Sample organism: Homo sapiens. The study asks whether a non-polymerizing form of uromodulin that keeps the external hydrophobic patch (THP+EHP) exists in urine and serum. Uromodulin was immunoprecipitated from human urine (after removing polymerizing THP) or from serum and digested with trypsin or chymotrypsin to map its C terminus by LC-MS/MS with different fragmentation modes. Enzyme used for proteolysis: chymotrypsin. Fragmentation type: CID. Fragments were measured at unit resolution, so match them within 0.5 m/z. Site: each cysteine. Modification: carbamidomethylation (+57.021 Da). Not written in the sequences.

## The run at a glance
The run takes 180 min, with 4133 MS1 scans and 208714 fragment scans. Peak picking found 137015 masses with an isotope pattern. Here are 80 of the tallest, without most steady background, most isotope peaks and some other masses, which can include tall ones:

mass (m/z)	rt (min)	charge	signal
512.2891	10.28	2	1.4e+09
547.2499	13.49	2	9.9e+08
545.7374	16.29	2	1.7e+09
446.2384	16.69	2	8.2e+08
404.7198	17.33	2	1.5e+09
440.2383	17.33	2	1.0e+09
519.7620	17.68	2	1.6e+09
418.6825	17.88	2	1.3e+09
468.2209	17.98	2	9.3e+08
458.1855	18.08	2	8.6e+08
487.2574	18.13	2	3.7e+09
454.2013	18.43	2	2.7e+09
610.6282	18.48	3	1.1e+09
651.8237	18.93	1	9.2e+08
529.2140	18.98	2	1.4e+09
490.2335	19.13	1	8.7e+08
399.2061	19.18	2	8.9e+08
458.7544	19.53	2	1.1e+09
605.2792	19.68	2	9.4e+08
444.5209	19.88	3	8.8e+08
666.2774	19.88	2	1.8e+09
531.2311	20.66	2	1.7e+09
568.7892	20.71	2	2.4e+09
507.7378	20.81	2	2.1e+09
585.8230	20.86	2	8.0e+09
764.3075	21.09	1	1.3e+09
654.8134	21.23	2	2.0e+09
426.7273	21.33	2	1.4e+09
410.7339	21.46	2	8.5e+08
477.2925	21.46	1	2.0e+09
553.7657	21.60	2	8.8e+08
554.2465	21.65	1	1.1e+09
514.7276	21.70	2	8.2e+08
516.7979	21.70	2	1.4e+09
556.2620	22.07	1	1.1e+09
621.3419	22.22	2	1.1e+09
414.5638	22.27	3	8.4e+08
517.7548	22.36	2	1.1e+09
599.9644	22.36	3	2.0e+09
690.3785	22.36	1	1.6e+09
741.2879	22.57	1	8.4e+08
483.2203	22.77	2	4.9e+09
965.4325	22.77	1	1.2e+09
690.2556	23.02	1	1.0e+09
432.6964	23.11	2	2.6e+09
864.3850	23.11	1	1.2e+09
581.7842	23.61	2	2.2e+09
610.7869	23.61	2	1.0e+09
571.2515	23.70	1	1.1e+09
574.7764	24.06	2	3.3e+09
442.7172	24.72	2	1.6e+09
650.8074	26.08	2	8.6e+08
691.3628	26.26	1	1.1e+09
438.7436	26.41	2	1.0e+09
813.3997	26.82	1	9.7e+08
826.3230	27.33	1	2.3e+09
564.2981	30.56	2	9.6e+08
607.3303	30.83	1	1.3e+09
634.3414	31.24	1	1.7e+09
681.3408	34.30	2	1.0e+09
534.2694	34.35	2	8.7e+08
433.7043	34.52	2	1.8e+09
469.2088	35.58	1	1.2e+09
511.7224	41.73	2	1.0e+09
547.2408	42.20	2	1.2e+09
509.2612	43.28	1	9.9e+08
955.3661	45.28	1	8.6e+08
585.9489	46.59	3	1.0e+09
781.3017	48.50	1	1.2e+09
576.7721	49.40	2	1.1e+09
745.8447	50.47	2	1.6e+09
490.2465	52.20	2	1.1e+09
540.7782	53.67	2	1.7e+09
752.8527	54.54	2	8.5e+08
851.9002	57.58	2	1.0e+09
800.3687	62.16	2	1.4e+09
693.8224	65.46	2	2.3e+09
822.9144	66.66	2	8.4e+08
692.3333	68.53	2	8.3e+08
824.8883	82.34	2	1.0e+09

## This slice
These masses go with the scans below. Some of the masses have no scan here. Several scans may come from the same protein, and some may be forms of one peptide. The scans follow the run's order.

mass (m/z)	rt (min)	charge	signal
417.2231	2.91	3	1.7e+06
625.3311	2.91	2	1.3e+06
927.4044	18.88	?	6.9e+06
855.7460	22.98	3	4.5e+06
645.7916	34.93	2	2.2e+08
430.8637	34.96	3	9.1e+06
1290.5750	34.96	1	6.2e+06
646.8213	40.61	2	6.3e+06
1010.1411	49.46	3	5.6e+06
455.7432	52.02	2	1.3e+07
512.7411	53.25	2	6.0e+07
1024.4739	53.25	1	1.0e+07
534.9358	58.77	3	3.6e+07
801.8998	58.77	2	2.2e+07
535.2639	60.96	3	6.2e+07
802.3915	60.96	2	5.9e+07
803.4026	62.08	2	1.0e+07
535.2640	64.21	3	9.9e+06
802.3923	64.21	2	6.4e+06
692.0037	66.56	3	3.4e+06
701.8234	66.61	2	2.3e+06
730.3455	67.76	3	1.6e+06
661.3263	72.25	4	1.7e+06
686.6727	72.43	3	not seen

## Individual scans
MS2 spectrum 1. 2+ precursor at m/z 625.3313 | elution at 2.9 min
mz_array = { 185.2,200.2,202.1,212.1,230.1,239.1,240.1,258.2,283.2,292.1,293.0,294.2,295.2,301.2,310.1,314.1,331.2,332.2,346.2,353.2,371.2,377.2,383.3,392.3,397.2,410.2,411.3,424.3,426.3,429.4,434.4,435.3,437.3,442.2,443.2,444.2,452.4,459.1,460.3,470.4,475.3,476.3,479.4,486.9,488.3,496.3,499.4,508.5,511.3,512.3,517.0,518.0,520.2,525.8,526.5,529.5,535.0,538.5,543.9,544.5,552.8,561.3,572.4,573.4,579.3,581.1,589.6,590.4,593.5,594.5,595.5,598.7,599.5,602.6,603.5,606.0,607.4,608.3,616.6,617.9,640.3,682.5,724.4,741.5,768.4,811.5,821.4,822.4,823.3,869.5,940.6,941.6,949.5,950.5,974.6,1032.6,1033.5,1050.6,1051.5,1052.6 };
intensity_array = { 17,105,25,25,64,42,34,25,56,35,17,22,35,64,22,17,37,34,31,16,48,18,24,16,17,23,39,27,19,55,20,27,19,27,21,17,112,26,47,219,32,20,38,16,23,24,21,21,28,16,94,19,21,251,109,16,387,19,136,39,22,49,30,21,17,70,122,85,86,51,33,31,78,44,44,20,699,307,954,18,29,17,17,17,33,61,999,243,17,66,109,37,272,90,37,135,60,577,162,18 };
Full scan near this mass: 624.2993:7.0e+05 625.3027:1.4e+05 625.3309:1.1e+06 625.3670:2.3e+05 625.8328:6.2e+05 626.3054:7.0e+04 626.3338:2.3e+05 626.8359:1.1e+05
Call: AKTKPREEQY
Match confidence: 99%
Protein: Immunoglobulin gamma-1 heavy chain (P0DOX5) (or a close relative)
What each peak is: 310.1: y2 | 821.4: y6 | 949.5: y7 | 475.3: y7^2 | 1050.6: y8 | 525.8: y8^2 | 200.2: b2 | 301.2: b3 | 429.4: b4 | 526.5: b5 | 682.5: b6 | 811.5: b7 | 940.6: b8 | 535.0: b9^2 | 1032.6: y8-H2O | 517.0: y8-H2O^2 | 283.2: b3-H2O | 616.6: precursor-H2O^2 | 822.4: y6 13C | 941.6: b8 13C | 950.5: y7 13C | 1051.5: y8 13C

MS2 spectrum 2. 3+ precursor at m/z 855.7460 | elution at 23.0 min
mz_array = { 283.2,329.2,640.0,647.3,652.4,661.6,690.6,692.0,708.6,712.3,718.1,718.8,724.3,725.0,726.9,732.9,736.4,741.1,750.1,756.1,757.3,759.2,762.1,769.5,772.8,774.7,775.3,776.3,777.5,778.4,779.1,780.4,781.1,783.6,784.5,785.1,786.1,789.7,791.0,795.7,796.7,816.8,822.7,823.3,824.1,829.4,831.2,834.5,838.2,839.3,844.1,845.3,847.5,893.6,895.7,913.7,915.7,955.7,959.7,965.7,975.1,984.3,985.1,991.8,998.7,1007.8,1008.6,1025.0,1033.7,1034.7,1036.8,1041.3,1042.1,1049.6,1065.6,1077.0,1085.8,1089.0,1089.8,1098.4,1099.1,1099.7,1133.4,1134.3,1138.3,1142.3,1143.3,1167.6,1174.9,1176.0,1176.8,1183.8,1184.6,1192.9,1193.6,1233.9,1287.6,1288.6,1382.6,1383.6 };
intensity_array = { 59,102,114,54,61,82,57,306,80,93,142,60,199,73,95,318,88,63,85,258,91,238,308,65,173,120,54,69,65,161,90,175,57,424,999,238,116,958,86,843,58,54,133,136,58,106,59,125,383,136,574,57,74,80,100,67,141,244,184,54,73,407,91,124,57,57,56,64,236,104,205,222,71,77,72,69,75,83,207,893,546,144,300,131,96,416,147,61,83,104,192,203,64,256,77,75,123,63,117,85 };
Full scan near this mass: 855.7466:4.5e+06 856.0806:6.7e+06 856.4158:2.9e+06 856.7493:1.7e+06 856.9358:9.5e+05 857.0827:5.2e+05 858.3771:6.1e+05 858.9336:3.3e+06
Call: VDGVEVHNAKTKPREEQYN(deam)STY
Match confidence: 50%
Runners-up: VDGVEVHNAKTKPREEQ(deam)YNSTY, probability 40%
The site of the modification is ambiguous.
Protein: Immunoglobulin gamma-1 heavy chain (P0DOX5) (or a close relative)
What each peak is (top candidate): 283.2: y2 | 776.3: y6 | 1287.6: y10 | 915.7: y15^2 | 984.3: y16^2 | 1033.7: y17^2 | 1176.0: y20^2 | 784.5: y20^3 | 1233.9: y21^2 | 736.4: b7 | 1049.6: b10 | 640.0: b12^2 | 831.2: b15^2 | 895.7: b16^2 | 959.7: b17^2 | 1041.3: b18^2 | 732.9: b19^3 | 1142.3: b20^2 | 762.1: b20^3 | 1192.9: b21^2 | 795.7: b21^3 | 1183.8: b21-H2O^2 | 759.2: y12^2 or y6-NH3 | 1098.4: y18^2 or b19^2 | 1288.6: y10 13C

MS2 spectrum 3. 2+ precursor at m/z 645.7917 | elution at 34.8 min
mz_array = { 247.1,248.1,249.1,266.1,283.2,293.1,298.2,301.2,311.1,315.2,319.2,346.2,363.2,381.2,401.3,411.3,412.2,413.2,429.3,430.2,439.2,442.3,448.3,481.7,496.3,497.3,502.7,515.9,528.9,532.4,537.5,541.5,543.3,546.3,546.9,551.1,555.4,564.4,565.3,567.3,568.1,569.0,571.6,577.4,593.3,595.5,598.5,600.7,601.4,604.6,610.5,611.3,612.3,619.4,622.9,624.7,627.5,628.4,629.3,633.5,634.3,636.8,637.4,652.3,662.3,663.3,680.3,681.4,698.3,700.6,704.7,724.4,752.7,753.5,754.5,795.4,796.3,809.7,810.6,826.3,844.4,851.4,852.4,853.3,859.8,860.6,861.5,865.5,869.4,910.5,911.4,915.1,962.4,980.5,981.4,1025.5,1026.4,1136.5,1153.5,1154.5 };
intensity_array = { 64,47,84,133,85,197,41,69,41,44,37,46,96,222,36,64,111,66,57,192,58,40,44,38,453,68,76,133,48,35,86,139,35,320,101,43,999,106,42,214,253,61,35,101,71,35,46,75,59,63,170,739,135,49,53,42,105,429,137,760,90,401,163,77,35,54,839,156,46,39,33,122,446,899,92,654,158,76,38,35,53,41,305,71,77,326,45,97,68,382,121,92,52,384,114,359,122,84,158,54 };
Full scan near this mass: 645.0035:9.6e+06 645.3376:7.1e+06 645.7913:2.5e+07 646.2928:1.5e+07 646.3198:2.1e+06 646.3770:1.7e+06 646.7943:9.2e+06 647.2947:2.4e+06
Call: HQDWLN(deam)GKEY
Match confidence: 99%
Protein: Immunoglobulin gamma-1 heavy chain (P0DOX5) (or a close relative)
What each peak is: 311.1: y2 | 439.2: y3 | 496.3: y4 | 611.3: y5 | 724.4: y6 | 910.5: y7 | 1025.5: y8 | 1153.5: y9 | 577.4: y9^2 | 266.1: b2 | 381.2: b3 | 567.3: b4 | 680.3: b5 | 795.4: b6 | 852.4: b7 | 980.5: b8 | 555.4: b9^2 | 293.1: y2-H2O | 593.3: y5-H2O | 1136.5: y9-NH3 | 249.1: b2-NH3 | 363.2: b3-H2O | 662.3: b5-H2O | 663.3: b5-NH3 | 962.4: b8-H2O | 652.3: a5 | 636.8: precursor-H2O^2 | 497.3: y4 13C | 612.3: y5 13C | 681.4: b5 13C | 796.3: b6 13C | 853.3: b7 13C | 911.4: y7 13C | 981.4: b8 13C | 1026.4: y8 13C | 1154.5: y9 13C

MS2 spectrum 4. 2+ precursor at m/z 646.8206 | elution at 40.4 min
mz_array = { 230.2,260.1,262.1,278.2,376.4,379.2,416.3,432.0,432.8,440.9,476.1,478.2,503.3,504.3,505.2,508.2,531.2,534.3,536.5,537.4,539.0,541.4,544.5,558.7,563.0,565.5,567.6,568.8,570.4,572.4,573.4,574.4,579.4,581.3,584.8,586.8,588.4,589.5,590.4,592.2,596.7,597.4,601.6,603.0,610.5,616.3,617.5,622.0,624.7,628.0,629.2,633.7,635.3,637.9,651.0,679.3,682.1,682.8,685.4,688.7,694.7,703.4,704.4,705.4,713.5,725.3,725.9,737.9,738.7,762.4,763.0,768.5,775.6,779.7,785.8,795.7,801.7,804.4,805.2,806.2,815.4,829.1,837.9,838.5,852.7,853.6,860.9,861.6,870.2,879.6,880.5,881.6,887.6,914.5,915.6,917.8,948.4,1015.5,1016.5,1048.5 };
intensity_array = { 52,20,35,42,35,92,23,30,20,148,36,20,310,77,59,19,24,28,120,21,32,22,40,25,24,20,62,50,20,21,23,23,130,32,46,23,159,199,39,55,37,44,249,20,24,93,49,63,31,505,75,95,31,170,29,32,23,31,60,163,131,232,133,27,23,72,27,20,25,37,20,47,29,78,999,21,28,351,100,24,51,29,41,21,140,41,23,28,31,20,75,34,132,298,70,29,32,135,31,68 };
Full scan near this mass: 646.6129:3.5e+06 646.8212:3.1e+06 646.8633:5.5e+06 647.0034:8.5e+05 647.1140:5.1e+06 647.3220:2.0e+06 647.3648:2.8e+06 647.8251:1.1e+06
Call: MISRTPEVTCV
Match confidence: 99%
Protein: Immunoglobulin gamma-1 heavy chain (P0DOX5) (or a close relative)
What each peak is: 278.2: y2 | 379.2: y3 | 478.2: y4 | 704.4: y6 | 1048.5: y9 | 815.4: b7 | 914.5: b8 | 1015.5: b9 | 588.4: b10^2 | 260.1: y2-H2O | 637.9: precursor-H2O^2 | 705.4: y6 13C | 915.6: b8 13C | 1016.5: b9 13C

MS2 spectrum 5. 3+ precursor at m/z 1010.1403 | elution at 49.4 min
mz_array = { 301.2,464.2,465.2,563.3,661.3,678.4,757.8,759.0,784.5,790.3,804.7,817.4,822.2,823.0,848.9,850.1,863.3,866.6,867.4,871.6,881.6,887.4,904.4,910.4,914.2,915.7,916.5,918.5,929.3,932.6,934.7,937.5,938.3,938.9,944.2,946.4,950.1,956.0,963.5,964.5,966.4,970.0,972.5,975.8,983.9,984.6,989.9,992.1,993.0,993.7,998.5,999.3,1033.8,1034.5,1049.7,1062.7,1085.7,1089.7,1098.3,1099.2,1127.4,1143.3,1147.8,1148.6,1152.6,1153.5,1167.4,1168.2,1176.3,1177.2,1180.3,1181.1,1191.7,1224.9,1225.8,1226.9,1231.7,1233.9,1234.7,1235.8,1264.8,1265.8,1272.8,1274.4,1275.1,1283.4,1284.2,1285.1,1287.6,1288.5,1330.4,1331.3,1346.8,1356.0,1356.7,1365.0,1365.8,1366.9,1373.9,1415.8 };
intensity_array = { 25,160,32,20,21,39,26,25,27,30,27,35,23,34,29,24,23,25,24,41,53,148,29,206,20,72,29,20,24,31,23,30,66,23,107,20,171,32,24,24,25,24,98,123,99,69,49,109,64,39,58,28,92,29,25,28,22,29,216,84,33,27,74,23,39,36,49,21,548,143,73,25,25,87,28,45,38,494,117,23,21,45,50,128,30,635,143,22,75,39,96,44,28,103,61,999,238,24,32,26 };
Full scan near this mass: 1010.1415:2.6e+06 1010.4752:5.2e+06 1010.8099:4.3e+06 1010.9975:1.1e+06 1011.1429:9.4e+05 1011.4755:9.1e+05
Call: NWYVDGVEVHNAKTKPREEQYN(deam)STY
Match confidence: 55%
Runners-up: NWYVDGVEVHNAKTKPREEQ(deam)YNSTY, probability 25%
The site of the modification is ambiguous.
Protein: Immunoglobulin gamma-1 heavy chain (P0DOX5) (or a close relative), if the peptide is right
What each peak is (top candidate): 1287.6: y10 | 983.9: y16^2 | 1033.8: y17^2 | 1098.3: y18^2 | 1176.3: y20^2 | 1233.9: y21^2 | 1283.4: y22^2 | 1365.0: y23^2 | 972.5: y24^3 | 301.2: b2 | 464.2: b3 | 563.3: b4 | 678.4: b5 | 963.5: b8 | 1330.4: b22^2 | 950.1: b24^3 | 1224.9: y21-H2O^2 | 1274.4: y22-H2O^2 | 946.4: b8-NH3 | 887.4: y7-H2O or b22^3 | 910.4: y23^3 or b23-H2O^3 | 1356.0: y23-H2O^2 or y23-NH3^2 | 465.2: b3 13C | 1288.5: y10 13C

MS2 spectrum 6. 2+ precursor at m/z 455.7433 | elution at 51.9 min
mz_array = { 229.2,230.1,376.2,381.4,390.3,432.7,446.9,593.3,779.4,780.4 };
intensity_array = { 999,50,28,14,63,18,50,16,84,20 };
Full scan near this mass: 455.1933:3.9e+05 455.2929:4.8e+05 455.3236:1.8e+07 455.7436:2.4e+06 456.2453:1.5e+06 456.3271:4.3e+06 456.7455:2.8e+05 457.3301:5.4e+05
Call: VLHQDWL
Match confidence: 80%
Protein: Immunoglobulin gamma-1 heavy chain (P0DOX5) (or a close relative), if the peptide is right
What each peak is: 593.3: b5 | 779.4: b6 | 390.3: b6^2 | 446.9: precursor-H2O^2 | 780.4: b6 13C

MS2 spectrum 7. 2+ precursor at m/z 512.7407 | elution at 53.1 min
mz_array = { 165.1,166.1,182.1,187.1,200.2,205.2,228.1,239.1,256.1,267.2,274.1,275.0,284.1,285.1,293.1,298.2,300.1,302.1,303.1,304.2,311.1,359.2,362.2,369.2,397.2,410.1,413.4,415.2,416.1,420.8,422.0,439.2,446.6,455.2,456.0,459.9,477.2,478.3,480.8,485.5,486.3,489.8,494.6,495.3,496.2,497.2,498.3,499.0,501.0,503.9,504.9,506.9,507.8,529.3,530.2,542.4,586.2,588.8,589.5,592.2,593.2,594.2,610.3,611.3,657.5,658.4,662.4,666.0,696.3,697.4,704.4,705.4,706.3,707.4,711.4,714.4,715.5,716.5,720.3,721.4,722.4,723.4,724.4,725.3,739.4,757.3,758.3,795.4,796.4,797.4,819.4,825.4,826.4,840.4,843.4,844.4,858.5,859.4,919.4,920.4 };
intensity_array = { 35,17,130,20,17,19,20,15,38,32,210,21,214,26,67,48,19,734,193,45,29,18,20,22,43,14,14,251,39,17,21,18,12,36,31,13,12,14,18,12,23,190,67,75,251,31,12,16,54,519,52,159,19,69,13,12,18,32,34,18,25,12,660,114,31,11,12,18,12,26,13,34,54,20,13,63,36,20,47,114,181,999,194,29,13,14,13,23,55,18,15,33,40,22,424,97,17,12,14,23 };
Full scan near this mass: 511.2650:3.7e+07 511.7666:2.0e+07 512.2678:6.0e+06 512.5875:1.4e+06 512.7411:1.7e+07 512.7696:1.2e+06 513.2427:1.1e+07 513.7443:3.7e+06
Compared with scan 3, the neutral mass is about 266.10 Da lighter. Recurring here: scan 3's y2 and y4. Shifted by that mass: scan 3's b6 to 529.3 (b4 here), b8 to 714.4 (b6 here).
Call: DWLNGKEY
Match confidence: 99%
Protein: Immunoglobulin gamma-1 heavy chain (P0DOX5) (or a close relative)
What each peak is: 182.1: y1 | 311.1: y2 | 496.2: y4 | 610.3: y5 | 723.4: y6 | 455.2: y7^2 | 302.1: b2 | 415.2: b3 | 529.3: b4 | 714.4: b6 | 843.4: b7 | 293.1: y2-H2O | 593.2: y5-NH3 | 705.4: y6-H2O | 706.3: y6-NH3 | 284.1: b2-H2O | 397.2: b3-H2O | 697.4: b6-NH3 | 825.4: b7-H2O | 826.4: b7-NH3 | 274.1: a2 | 503.9: precursor-H2O^2 | 416.1: b3 13C | 497.2: y4 13C | 530.2: b4 13C | 594.2: y5-NH3 13C | 611.3: y5 13C | 707.4: y6-NH3 13C | 715.5: b6 13C | 724.4: y6 13C | 844.4: b7 13C

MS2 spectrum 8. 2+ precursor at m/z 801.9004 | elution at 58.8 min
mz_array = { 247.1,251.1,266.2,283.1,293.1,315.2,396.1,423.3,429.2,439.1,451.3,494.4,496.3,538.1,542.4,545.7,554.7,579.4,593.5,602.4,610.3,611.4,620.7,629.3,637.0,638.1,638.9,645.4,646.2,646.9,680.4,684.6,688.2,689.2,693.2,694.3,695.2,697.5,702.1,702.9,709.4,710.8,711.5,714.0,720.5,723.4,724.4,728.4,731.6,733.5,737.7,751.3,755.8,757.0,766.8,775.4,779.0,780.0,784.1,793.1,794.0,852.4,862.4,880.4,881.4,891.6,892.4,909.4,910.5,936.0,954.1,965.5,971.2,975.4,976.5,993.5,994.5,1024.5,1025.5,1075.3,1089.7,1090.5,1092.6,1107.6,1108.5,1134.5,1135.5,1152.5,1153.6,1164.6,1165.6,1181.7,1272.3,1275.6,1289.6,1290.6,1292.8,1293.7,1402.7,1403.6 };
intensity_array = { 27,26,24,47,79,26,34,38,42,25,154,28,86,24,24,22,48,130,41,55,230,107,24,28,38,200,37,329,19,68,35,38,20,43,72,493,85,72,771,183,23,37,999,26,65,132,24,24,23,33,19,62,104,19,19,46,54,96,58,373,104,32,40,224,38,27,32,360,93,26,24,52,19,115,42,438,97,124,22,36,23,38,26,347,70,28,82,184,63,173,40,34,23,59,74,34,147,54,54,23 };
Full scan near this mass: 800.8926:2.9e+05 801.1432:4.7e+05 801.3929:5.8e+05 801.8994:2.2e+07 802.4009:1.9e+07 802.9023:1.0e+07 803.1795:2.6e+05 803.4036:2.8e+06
Against scan 7, the neutral mass is about 578.32 Da heavier. Recurring here: that scan's y4, y5 and y6. Shifted by that mass: that scan's b2 to 880.4 (b7 here), b3 to 993.5 (b8 here), b4 to 1107.6 (b9 here), b6 to 1292.8 (b11 here).
Call: TVLHQDWLNGKEY
Match confidence: 99%
Protein: Immunoglobulin gamma-1 heavy chain (P0DOX5) (or a close relative)
What each peak is: 439.1: y3 | 496.3: y4 | 610.3: y5 | 723.4: y6 | 909.4: y7 | 1024.5: y8 | 1152.5: y9 | 1289.6: y10 | 645.4: y10^2 | 1402.7: y11 | 702.1: y11^2 | 751.3: y12^2 | 451.3: b4 | 579.4: b5 | 694.3: b6 | 880.4: b7 | 993.5: b8 | 1107.6: b9 | 1164.6: b10 | 1292.8: b11 | 711.5: b12^2 | 293.1: y2-H2O | 892.4: y7-NH3 | 1134.5: y9-H2O | 1135.5: y9-NH3 | 862.4: b7-H2O | 975.4: b8-H2O | 1090.5: b9-NH3 | 1275.6: b11-NH3 | 423.3: a4 | 965.5: a8 | 793.1: precursor-H2O^2 | 611.4: y5 13C | 695.2: b6 13C | 724.4: y6 13C | 881.4: b7 13C | 910.5: y7 13C | 994.5: b8 13C | 1025.5: y8 13C | 1108.5: b9 13C | 1153.6: y9 13C | 1165.6: b10 13C | 1290.6: y10 13C | 1293.7: b11 13C | 1403.6: y11 13C

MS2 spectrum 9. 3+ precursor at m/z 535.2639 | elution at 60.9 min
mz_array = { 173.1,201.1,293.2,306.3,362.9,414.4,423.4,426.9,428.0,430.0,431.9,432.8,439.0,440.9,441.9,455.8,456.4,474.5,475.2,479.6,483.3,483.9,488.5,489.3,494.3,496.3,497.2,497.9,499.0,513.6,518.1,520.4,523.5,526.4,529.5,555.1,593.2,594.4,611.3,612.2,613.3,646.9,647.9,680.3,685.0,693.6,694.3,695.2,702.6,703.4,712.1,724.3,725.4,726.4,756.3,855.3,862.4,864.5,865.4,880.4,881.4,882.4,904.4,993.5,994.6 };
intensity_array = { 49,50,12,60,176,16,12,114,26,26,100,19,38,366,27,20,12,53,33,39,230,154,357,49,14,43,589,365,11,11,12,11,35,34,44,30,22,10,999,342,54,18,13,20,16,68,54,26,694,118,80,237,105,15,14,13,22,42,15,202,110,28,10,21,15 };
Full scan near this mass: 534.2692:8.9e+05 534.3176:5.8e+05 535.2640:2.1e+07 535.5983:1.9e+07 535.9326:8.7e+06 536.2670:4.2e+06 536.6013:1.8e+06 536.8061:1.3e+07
Compared with scan 8, this peptide measures about 0.98 Da heavier. Recurring here: that scan's b6, b7, b8, y4 and y11^2.
Call: TVLHQDWLN(deam)GKEY
Match confidence: 99%
Protein: Immunoglobulin gamma-1 heavy chain (P0DOX5) (or a close relative)
What each peak is: 496.3: y4 | 611.3: y5 | 306.3: y5^2 | 724.3: y6 | 362.9: y6^2 | 455.8: y7^2 | 702.6: y11^2 | 201.1: b2 | 694.3: b6 | 880.4: b7 | 440.9: b7^2 | 993.5: b8 | 497.2: b8^2 | 712.1: b12^2 | 593.2: y5-H2O | 862.4: b7-H2O | 488.5: b8-H2O^2 | 173.1: a2 | 431.9: b7-H2O^2 or b11^3 | 612.2: y5 13C | 695.2: b6 13C | 725.4: y6 13C | 881.4: b7 13C | 994.6: b8 13C

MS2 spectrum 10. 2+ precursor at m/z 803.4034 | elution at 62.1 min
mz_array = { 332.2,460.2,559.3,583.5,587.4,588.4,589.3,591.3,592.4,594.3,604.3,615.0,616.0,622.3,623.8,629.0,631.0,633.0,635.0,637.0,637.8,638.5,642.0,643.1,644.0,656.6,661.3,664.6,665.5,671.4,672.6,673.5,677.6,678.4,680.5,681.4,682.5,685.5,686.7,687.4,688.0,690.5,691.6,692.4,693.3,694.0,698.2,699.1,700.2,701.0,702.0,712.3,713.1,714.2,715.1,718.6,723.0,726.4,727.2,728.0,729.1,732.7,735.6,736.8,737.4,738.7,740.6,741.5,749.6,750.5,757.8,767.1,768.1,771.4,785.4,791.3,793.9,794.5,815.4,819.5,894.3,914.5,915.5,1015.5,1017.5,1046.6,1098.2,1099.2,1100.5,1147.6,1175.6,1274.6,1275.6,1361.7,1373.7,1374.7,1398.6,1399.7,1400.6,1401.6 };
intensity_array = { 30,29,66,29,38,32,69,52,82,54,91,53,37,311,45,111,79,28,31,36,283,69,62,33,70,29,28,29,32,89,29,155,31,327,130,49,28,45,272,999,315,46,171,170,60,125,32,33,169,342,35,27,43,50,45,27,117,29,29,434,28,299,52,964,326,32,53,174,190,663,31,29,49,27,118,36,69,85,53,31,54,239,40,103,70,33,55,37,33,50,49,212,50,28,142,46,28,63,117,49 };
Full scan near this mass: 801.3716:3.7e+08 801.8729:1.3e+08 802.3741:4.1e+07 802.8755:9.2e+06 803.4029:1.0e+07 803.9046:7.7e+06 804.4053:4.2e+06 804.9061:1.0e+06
Relative to scan 4, this peptide measures about 313.17 Da heavier. Shared peaks include that scan's b7, b8 and b9. Shifted by that mass: scan 4's y2 to 591.3 (y5 here), y3 to 692.4 (y6 here), y4 to 791.3 (y7 here), y6 to 1017.5 (y9 here), y9 to 1361.7 (y12 here).
Call: MISRTPEVTCVVVD
Match confidence: 98%
Protein: Immunoglobulin gamma-1 heavy chain (P0DOX5) (or a close relative)
What each peak is: 591.3: y5 | 692.4: y6 | 791.3: y7 | 1017.5: y9 | 1361.7: y12 | 589.3: b5 | 815.4: b7 | 914.5: b8 | 1015.5: b9 | 1175.6: b10 | 1373.7: b12 | 687.4: b12^2 | 736.8: b13^2 | 460.2: a4 | 1147.6: a10 | 629.0: y11-H2O^2 or b11-H2O^2 | 637.8: y11^2 or b11^2 | 1274.6: y11 or b11 | 794.5: precursor-H2O^2 | 693.3: y6 13C | 915.5: b8 13C | 1374.7: b12 13C

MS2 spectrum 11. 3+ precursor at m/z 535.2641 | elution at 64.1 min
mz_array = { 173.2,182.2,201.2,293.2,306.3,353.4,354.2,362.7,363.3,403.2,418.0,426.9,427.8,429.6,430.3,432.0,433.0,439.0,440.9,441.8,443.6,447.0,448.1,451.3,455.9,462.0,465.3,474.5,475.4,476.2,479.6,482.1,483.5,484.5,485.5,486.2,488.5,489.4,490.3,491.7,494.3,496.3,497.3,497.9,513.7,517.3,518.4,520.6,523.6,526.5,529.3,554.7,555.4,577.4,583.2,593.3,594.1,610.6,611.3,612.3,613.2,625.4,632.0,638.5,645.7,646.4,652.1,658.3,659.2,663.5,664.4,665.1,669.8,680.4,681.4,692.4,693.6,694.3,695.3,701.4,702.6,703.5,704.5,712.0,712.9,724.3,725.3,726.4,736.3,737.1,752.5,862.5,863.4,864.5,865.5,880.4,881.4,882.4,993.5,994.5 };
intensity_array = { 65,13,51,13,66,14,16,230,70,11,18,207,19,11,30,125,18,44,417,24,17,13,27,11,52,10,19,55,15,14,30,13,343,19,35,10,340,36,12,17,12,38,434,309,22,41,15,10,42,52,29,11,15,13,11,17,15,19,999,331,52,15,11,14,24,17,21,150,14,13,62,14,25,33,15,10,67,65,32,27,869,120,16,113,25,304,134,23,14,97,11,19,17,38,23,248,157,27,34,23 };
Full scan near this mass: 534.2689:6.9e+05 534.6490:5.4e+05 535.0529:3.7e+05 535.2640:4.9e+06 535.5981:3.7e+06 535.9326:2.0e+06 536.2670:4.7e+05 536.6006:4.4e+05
The same precursor as scan 9, but 3 min later. Shared peaks include that scan's b8^2, b12^2, y4, y5, y6, y6^2, y7^2 and y11^2.
Call: TVLHQDWLN(deam)GKEY
Match confidence: 99%
Protein: Immunoglobulin gamma-1 heavy chain (P0DOX5) (or a close relative)
What each peak is: 496.3: y4 | 611.3: y5 | 724.3: y6 | 362.7: y6^2 | 455.9: y7^2 | 702.6: y11^2 | 201.2: b2 | 880.4: b7 | 440.9: b7^2 | 993.5: b8 | 497.3: b8^2 | 712.0: b12^2 | 488.5: b8-H2O^2 | 173.2: a2 | 432.0: b7-H2O^2 or b11^3 | 612.3: y5 13C | 725.3: y6 13C | 881.4: b7 13C | 994.5: b8 13C

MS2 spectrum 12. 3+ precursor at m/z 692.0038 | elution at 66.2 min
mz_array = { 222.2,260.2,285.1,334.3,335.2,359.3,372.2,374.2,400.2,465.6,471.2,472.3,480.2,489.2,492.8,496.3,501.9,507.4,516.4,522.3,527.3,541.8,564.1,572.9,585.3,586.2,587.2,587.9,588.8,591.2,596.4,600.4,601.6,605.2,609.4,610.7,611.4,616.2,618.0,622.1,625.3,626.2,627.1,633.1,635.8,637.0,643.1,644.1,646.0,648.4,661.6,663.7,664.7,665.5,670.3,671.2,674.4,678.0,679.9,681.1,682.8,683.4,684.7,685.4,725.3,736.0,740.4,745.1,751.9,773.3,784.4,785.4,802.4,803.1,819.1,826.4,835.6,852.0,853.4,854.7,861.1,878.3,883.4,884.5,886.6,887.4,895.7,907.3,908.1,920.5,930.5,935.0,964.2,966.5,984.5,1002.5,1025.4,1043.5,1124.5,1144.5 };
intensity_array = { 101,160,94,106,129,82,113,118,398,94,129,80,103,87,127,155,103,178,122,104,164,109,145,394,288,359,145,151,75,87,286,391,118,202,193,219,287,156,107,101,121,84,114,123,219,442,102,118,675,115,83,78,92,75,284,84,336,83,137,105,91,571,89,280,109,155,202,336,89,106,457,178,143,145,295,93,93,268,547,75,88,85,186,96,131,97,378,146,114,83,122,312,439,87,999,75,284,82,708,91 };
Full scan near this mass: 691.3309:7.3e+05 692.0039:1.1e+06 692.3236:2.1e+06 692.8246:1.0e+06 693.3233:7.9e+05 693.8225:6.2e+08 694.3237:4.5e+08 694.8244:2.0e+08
Call: M(ox)ISRTPEVTCVVVDVSHE
Match confidence: 99%
Protein: Immunoglobulin gamma-1 heavy chain (P0DOX5) (or a close relative)
What each peak is: 285.1: y2 | 372.2: y3 | 471.2: y4 | 586.2: y5 | 685.4: y6 | 784.4: y7 | 883.4: y8 | 1043.5: y9 | 522.3: y9^2 | 1144.5: y10 | 572.9: y10^2 | 605.2: b5 | 930.5: b8 | 516.4: b9^2 | 596.4: b10^2 | 646.0: b11^2 | 745.1: b13^2 | 802.4: b14^2 | 852.0: b15^2 | 895.7: b16^2 | 854.7: y15-H2O^2 | 964.2: y17^2 or b17^2 | 587.2: y5 13C | 785.4: y7 13C | 884.5: y8 13C

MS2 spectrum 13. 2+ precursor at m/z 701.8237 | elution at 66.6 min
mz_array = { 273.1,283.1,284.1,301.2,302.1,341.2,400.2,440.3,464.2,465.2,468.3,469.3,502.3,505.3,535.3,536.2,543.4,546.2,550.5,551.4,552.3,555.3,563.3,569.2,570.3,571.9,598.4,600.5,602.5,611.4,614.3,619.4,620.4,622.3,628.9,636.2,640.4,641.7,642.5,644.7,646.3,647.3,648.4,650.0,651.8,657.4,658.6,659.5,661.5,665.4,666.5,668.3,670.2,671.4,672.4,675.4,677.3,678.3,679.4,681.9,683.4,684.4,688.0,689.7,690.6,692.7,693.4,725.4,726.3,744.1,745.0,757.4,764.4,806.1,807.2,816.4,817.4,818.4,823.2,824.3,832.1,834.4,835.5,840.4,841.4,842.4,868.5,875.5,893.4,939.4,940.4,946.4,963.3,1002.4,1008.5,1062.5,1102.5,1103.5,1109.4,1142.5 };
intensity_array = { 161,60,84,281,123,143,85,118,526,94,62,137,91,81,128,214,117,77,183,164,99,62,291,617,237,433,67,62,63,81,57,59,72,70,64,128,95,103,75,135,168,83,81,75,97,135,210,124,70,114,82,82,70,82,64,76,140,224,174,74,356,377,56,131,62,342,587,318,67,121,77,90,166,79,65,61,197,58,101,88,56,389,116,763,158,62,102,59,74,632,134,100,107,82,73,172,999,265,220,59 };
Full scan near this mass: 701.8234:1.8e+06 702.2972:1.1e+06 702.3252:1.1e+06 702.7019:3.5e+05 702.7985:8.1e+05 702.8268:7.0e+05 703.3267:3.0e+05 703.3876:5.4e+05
Call: NWYVDGVEVHNA
Match confidence: 99%
Protein: Immunoglobulin gamma-1 heavy chain (P0DOX5) (or a close relative)
What each peak is: 341.2: y3 | 440.3: y4 | 569.2: y5 | 668.3: y6 | 725.4: y7 | 840.4: y8 | 939.4: y9 | 1102.5: y10 | 301.2: b2 | 464.2: b3 | 563.3: b4 | 678.3: b5 | 834.4: b7 | 1062.5: b9 | 283.1: b2-H2O | 284.1: b2-NH3 | 546.2: b4-NH3 | 816.4: b7-H2O | 817.4: b7-NH3 | 946.4: b8-NH3 | 273.1: a2 | 535.3: a4 | 692.7: precursor-H2O^2 | 465.2: b3 13C | 570.3: y5 13C | 726.3: y7 13C | 818.4: b7-NH3 13C | 835.5: b7 13C | 841.4: y8 13C | 940.4: y9 13C | 1103.5: y10 13C

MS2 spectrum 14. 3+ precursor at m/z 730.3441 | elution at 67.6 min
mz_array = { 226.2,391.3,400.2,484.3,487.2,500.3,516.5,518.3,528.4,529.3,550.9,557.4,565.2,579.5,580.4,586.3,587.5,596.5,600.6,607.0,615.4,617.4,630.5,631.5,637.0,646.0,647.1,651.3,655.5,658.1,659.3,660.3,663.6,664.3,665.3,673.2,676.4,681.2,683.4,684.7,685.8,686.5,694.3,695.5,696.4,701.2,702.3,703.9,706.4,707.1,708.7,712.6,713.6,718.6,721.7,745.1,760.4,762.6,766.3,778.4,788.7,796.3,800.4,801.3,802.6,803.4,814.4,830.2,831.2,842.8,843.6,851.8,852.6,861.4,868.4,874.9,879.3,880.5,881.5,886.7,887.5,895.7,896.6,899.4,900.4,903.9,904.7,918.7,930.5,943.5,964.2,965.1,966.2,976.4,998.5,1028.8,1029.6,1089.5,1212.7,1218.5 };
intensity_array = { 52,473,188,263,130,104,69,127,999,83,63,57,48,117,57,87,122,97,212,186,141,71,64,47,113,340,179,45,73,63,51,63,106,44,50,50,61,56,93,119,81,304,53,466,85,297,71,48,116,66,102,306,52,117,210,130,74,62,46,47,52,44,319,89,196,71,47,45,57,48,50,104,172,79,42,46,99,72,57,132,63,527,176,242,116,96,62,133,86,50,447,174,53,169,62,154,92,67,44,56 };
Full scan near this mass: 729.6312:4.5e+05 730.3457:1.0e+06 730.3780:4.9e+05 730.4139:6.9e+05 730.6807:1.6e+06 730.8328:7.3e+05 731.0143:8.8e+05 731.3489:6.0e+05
Relative to scan 12, this peptide measures about 115.02 Da heavier. Recurring here: that scan's b8, b9^2, b10^2, b11^2, b13^2, b14^2, b15^2 and b16^2. Shifted by that mass: that scan's y2 to 400.2 (y3 here), y3 to 487.2 (y4 here), y4 to 586.3 (y5 here), y5 to 701.2 (y6 here), y6 to 800.4 (y7 here).
Call: M(ox)ISRTPEVTCVVVDVSHED
Match confidence: 99%
Protein: Immunoglobulin gamma-1 heavy chain (P0DOX5) (or a close relative)
What each peak is: 400.2: y3 | 487.2: y4 | 586.3: y5 | 701.2: y6 | 800.4: y7 | 899.4: y8 | 998.5: y9 | 630.5: y11^2 | 930.5: b8 | 516.5: b9^2 | 596.5: b10^2 | 646.0: b11^2 | 695.5: b12^2 | 745.1: b13^2 | 802.6: b14^2 | 851.8: b15^2 | 895.7: b16^2 | 964.2: b17^2 | 1028.8: b18^2 | 814.4: b7-NH3 | 886.7: b16-H2O^2 | 587.5: b10-H2O^2 or b5-H2O | 686.5: b12-H2O^2 or b18^3 | 801.3: y7 13C | 900.4: y8 13C

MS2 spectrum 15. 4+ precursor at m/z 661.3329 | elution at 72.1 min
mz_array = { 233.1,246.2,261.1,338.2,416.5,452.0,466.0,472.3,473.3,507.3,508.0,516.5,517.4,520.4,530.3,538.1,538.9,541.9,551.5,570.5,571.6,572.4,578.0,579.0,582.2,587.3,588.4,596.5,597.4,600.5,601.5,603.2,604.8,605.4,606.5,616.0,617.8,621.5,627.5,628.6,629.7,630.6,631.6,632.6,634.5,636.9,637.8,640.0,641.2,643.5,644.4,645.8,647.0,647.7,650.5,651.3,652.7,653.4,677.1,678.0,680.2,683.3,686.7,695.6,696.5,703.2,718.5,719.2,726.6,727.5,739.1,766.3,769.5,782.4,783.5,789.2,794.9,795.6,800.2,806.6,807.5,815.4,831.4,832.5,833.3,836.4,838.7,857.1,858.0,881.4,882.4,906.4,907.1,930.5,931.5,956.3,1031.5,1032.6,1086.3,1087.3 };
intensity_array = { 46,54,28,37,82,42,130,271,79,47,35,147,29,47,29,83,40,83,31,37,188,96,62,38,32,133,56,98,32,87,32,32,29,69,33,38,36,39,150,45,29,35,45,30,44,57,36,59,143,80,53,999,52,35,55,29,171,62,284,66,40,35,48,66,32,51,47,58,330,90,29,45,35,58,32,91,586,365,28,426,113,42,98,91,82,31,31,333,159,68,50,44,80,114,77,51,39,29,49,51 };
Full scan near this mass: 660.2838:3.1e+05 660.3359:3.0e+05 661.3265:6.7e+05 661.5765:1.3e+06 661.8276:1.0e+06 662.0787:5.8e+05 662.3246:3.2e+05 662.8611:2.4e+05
Compared with scan 14, this peptide measures about 453.29 Da heavier. The peaks in common include scan 14's b8, b9^2, b10^2 and b11^2. Shifted by that mass, divided by the ion's charge: that scan's y11^2 to 857.1 (y15^2 here).
Call: M(ox)ISRTPEVTCVVVDVSHEDPEVK
Match confidence: 90%
Protein: Immunoglobulin gamma-1 heavy chain (P0DOX5) (or a close relative)
What each peak is: 246.2: y2 | 472.3: y4 | 587.3: y5 | 627.5: y11^2 | 677.1: y12^2 | 726.6: y13^2 | 806.6: y14^2 | 538.1: y14^3 | 857.1: y15^2 | 571.6: y15^3 | 794.9: y21^3 | 261.1: b2 | 605.4: b5 | 831.4: b7 | 416.5: b7^2 | 930.5: b8 | 466.0: b8^2 | 1031.5: b9 | 516.5: b9^2 | 596.5: b10^2 | 645.8: b11^2 | 233.1: a2 | 473.3: y4 13C | 588.4: y5 13C | 606.5: b5 13C | 931.5: b8 13C | 1032.6: b9 13C

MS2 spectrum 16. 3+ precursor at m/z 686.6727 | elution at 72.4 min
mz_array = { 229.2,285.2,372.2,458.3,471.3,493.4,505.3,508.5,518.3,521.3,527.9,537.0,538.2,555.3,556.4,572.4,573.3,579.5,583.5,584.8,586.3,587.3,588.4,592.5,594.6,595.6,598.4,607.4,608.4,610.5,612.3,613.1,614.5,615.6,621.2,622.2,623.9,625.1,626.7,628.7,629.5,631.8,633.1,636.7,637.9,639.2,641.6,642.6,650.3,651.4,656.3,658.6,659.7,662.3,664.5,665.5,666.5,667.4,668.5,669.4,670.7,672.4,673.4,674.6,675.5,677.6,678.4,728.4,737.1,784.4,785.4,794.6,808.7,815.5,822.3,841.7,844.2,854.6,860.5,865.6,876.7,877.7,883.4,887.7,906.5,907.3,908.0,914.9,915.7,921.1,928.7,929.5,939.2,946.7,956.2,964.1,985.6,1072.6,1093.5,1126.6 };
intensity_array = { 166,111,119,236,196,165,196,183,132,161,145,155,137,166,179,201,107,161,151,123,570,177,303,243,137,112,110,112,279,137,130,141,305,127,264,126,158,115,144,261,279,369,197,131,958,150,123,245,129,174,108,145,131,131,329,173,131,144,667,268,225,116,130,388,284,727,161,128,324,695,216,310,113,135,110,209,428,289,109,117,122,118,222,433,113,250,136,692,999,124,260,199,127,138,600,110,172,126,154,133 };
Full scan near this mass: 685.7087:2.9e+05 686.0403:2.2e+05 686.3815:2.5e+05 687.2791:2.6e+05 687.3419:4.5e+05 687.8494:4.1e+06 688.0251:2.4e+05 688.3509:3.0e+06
Compared with scan 12, the neutral mass is about 15.99 Da lighter. Shared peaks include that scan's y2, y3, y4, y5, y7 and y8. Moved by the same mass, divided by the ion's charge: scan 12's b9^2 to 508.5, b10^2 to 588.4, b13^2 to 737.1, b14^2 to 794.6, b15^2 to 844.2.
Call: MISRTPEVTCVVVDVSHE
Match confidence: 99%
Protein: Immunoglobulin gamma-1 heavy chain (P0DOX5) (or a close relative)
What each peak is: 285.2: y2 | 372.2: y3 | 471.3: y4 | 586.3: y5 | 784.4: y7 | 883.4: y8 | 964.1: y17^2 | 815.5: b7 | 508.5: b9^2 | 588.4: b10^2 | 737.1: b13^2 | 794.6: b14^2 | 844.2: b15^2 | 887.7: b16^2 | 956.2: b17^2 | 668.5: b6-H2O | 637.9: b11^2 or b17^3 | 587.3: y5 13C | 669.4: b6-H2O 13C | 785.4: y7 13C

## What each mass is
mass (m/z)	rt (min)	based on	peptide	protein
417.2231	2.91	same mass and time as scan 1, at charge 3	AKTKPREEQY	Immunoglobulin gamma-1 heavy chain (P0DOX5) (or a close relative)
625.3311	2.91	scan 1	AKTKPREEQY	Immunoglobulin gamma-1 heavy chain (P0DOX5) (or a close relative)
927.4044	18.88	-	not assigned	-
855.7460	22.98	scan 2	VDGVEVHNAKTKPREEQYN(deam)STY (site uncertain)	Immunoglobulin gamma-1 heavy chain (P0DOX5) (or a close relative)
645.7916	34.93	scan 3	HQDWLN(deam)GKEY	Immunoglobulin gamma-1 heavy chain (P0DOX5) (or a close relative)
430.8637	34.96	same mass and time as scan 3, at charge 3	HQDWLN(deam)GKEY	Immunoglobulin gamma-1 heavy chain (P0DOX5) (or a close relative)
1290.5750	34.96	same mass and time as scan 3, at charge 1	HQDWLN(deam)GKEY	Immunoglobulin gamma-1 heavy chain (P0DOX5) (or a close relative)
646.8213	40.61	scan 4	MISRTPEVTCV	Immunoglobulin gamma-1 heavy chain (P0DOX5) (or a close relative)
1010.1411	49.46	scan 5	NWYVDGVEVHNAKTKPREEQYN(deam)STY (uncertain)	Immunoglobulin gamma-1 heavy chain (P0DOX5) (or a close relative), if the peptide is right
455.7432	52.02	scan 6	VLHQDWL (uncertain)	Immunoglobulin gamma-1 heavy chain (P0DOX5) (or a close relative), if the peptide is right
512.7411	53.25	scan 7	DWLNGKEY	Immunoglobulin gamma-1 heavy chain (P0DOX5) (or a close relative)
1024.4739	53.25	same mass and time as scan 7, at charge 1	DWLNGKEY	Immunoglobulin gamma-1 heavy chain (P0DOX5) (or a close relative)
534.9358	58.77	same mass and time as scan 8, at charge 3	TVLHQDWLNGKEY	Immunoglobulin gamma-1 heavy chain (P0DOX5) (or a close relative)
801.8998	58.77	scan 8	TVLHQDWLNGKEY	Immunoglobulin gamma-1 heavy chain (P0DOX5) (or a close relative)
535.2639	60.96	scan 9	TVLHQDWLN(deam)GKEY	Immunoglobulin gamma-1 heavy chain (P0DOX5) (or a close relative)
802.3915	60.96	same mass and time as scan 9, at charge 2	TVLHQDWLN(deam)GKEY	Immunoglobulin gamma-1 heavy chain (P0DOX5) (or a close relative)
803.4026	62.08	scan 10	MISRTPEVTCVVVD	Immunoglobulin gamma-1 heavy chain (P0DOX5) (or a close relative)
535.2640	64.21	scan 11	TVLHQDWLN(deam)GKEY	Immunoglobulin gamma-1 heavy chain (P0DOX5) (or a close relative)
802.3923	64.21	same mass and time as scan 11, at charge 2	TVLHQDWLN(deam)GKEY	Immunoglobulin gamma-1 heavy chain (P0DOX5) (or a close relative)
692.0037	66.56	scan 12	M(ox)ISRTPEVTCVVVDVSHE	Immunoglobulin gamma-1 heavy chain (P0DOX5) (or a close relative)
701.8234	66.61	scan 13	NWYVDGVEVHNA	Immunoglobulin gamma-1 heavy chain (P0DOX5) (or a close relative)
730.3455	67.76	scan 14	M(ox)ISRTPEVTCVVVDVSHED	Immunoglobulin gamma-1 heavy chain (P0DOX5) (or a close relative)
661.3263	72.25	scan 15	M(ox)ISRTPEVTCVVVDVSHEDPEVK	Immunoglobulin gamma-1 heavy chain (P0DOX5) (or a close relative)
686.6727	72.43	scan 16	MISRTPEVTCVVVDVSHE	Immunoglobulin gamma-1 heavy chain (P0DOX5) (or a close relative)

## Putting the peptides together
- Scans 1, 2, 3, 4, 7, 8, 9, 10, 11, 12, 13, 14, 15 and 16: 11 peptides of Immunoglobulin gamma-1 heavy chain (P0DOX5). These scans cover residues 254-276, 278-302 and 309-321 of its 449 residues. Each could also come from a close relative. Scans 5 and 6 may belong here too.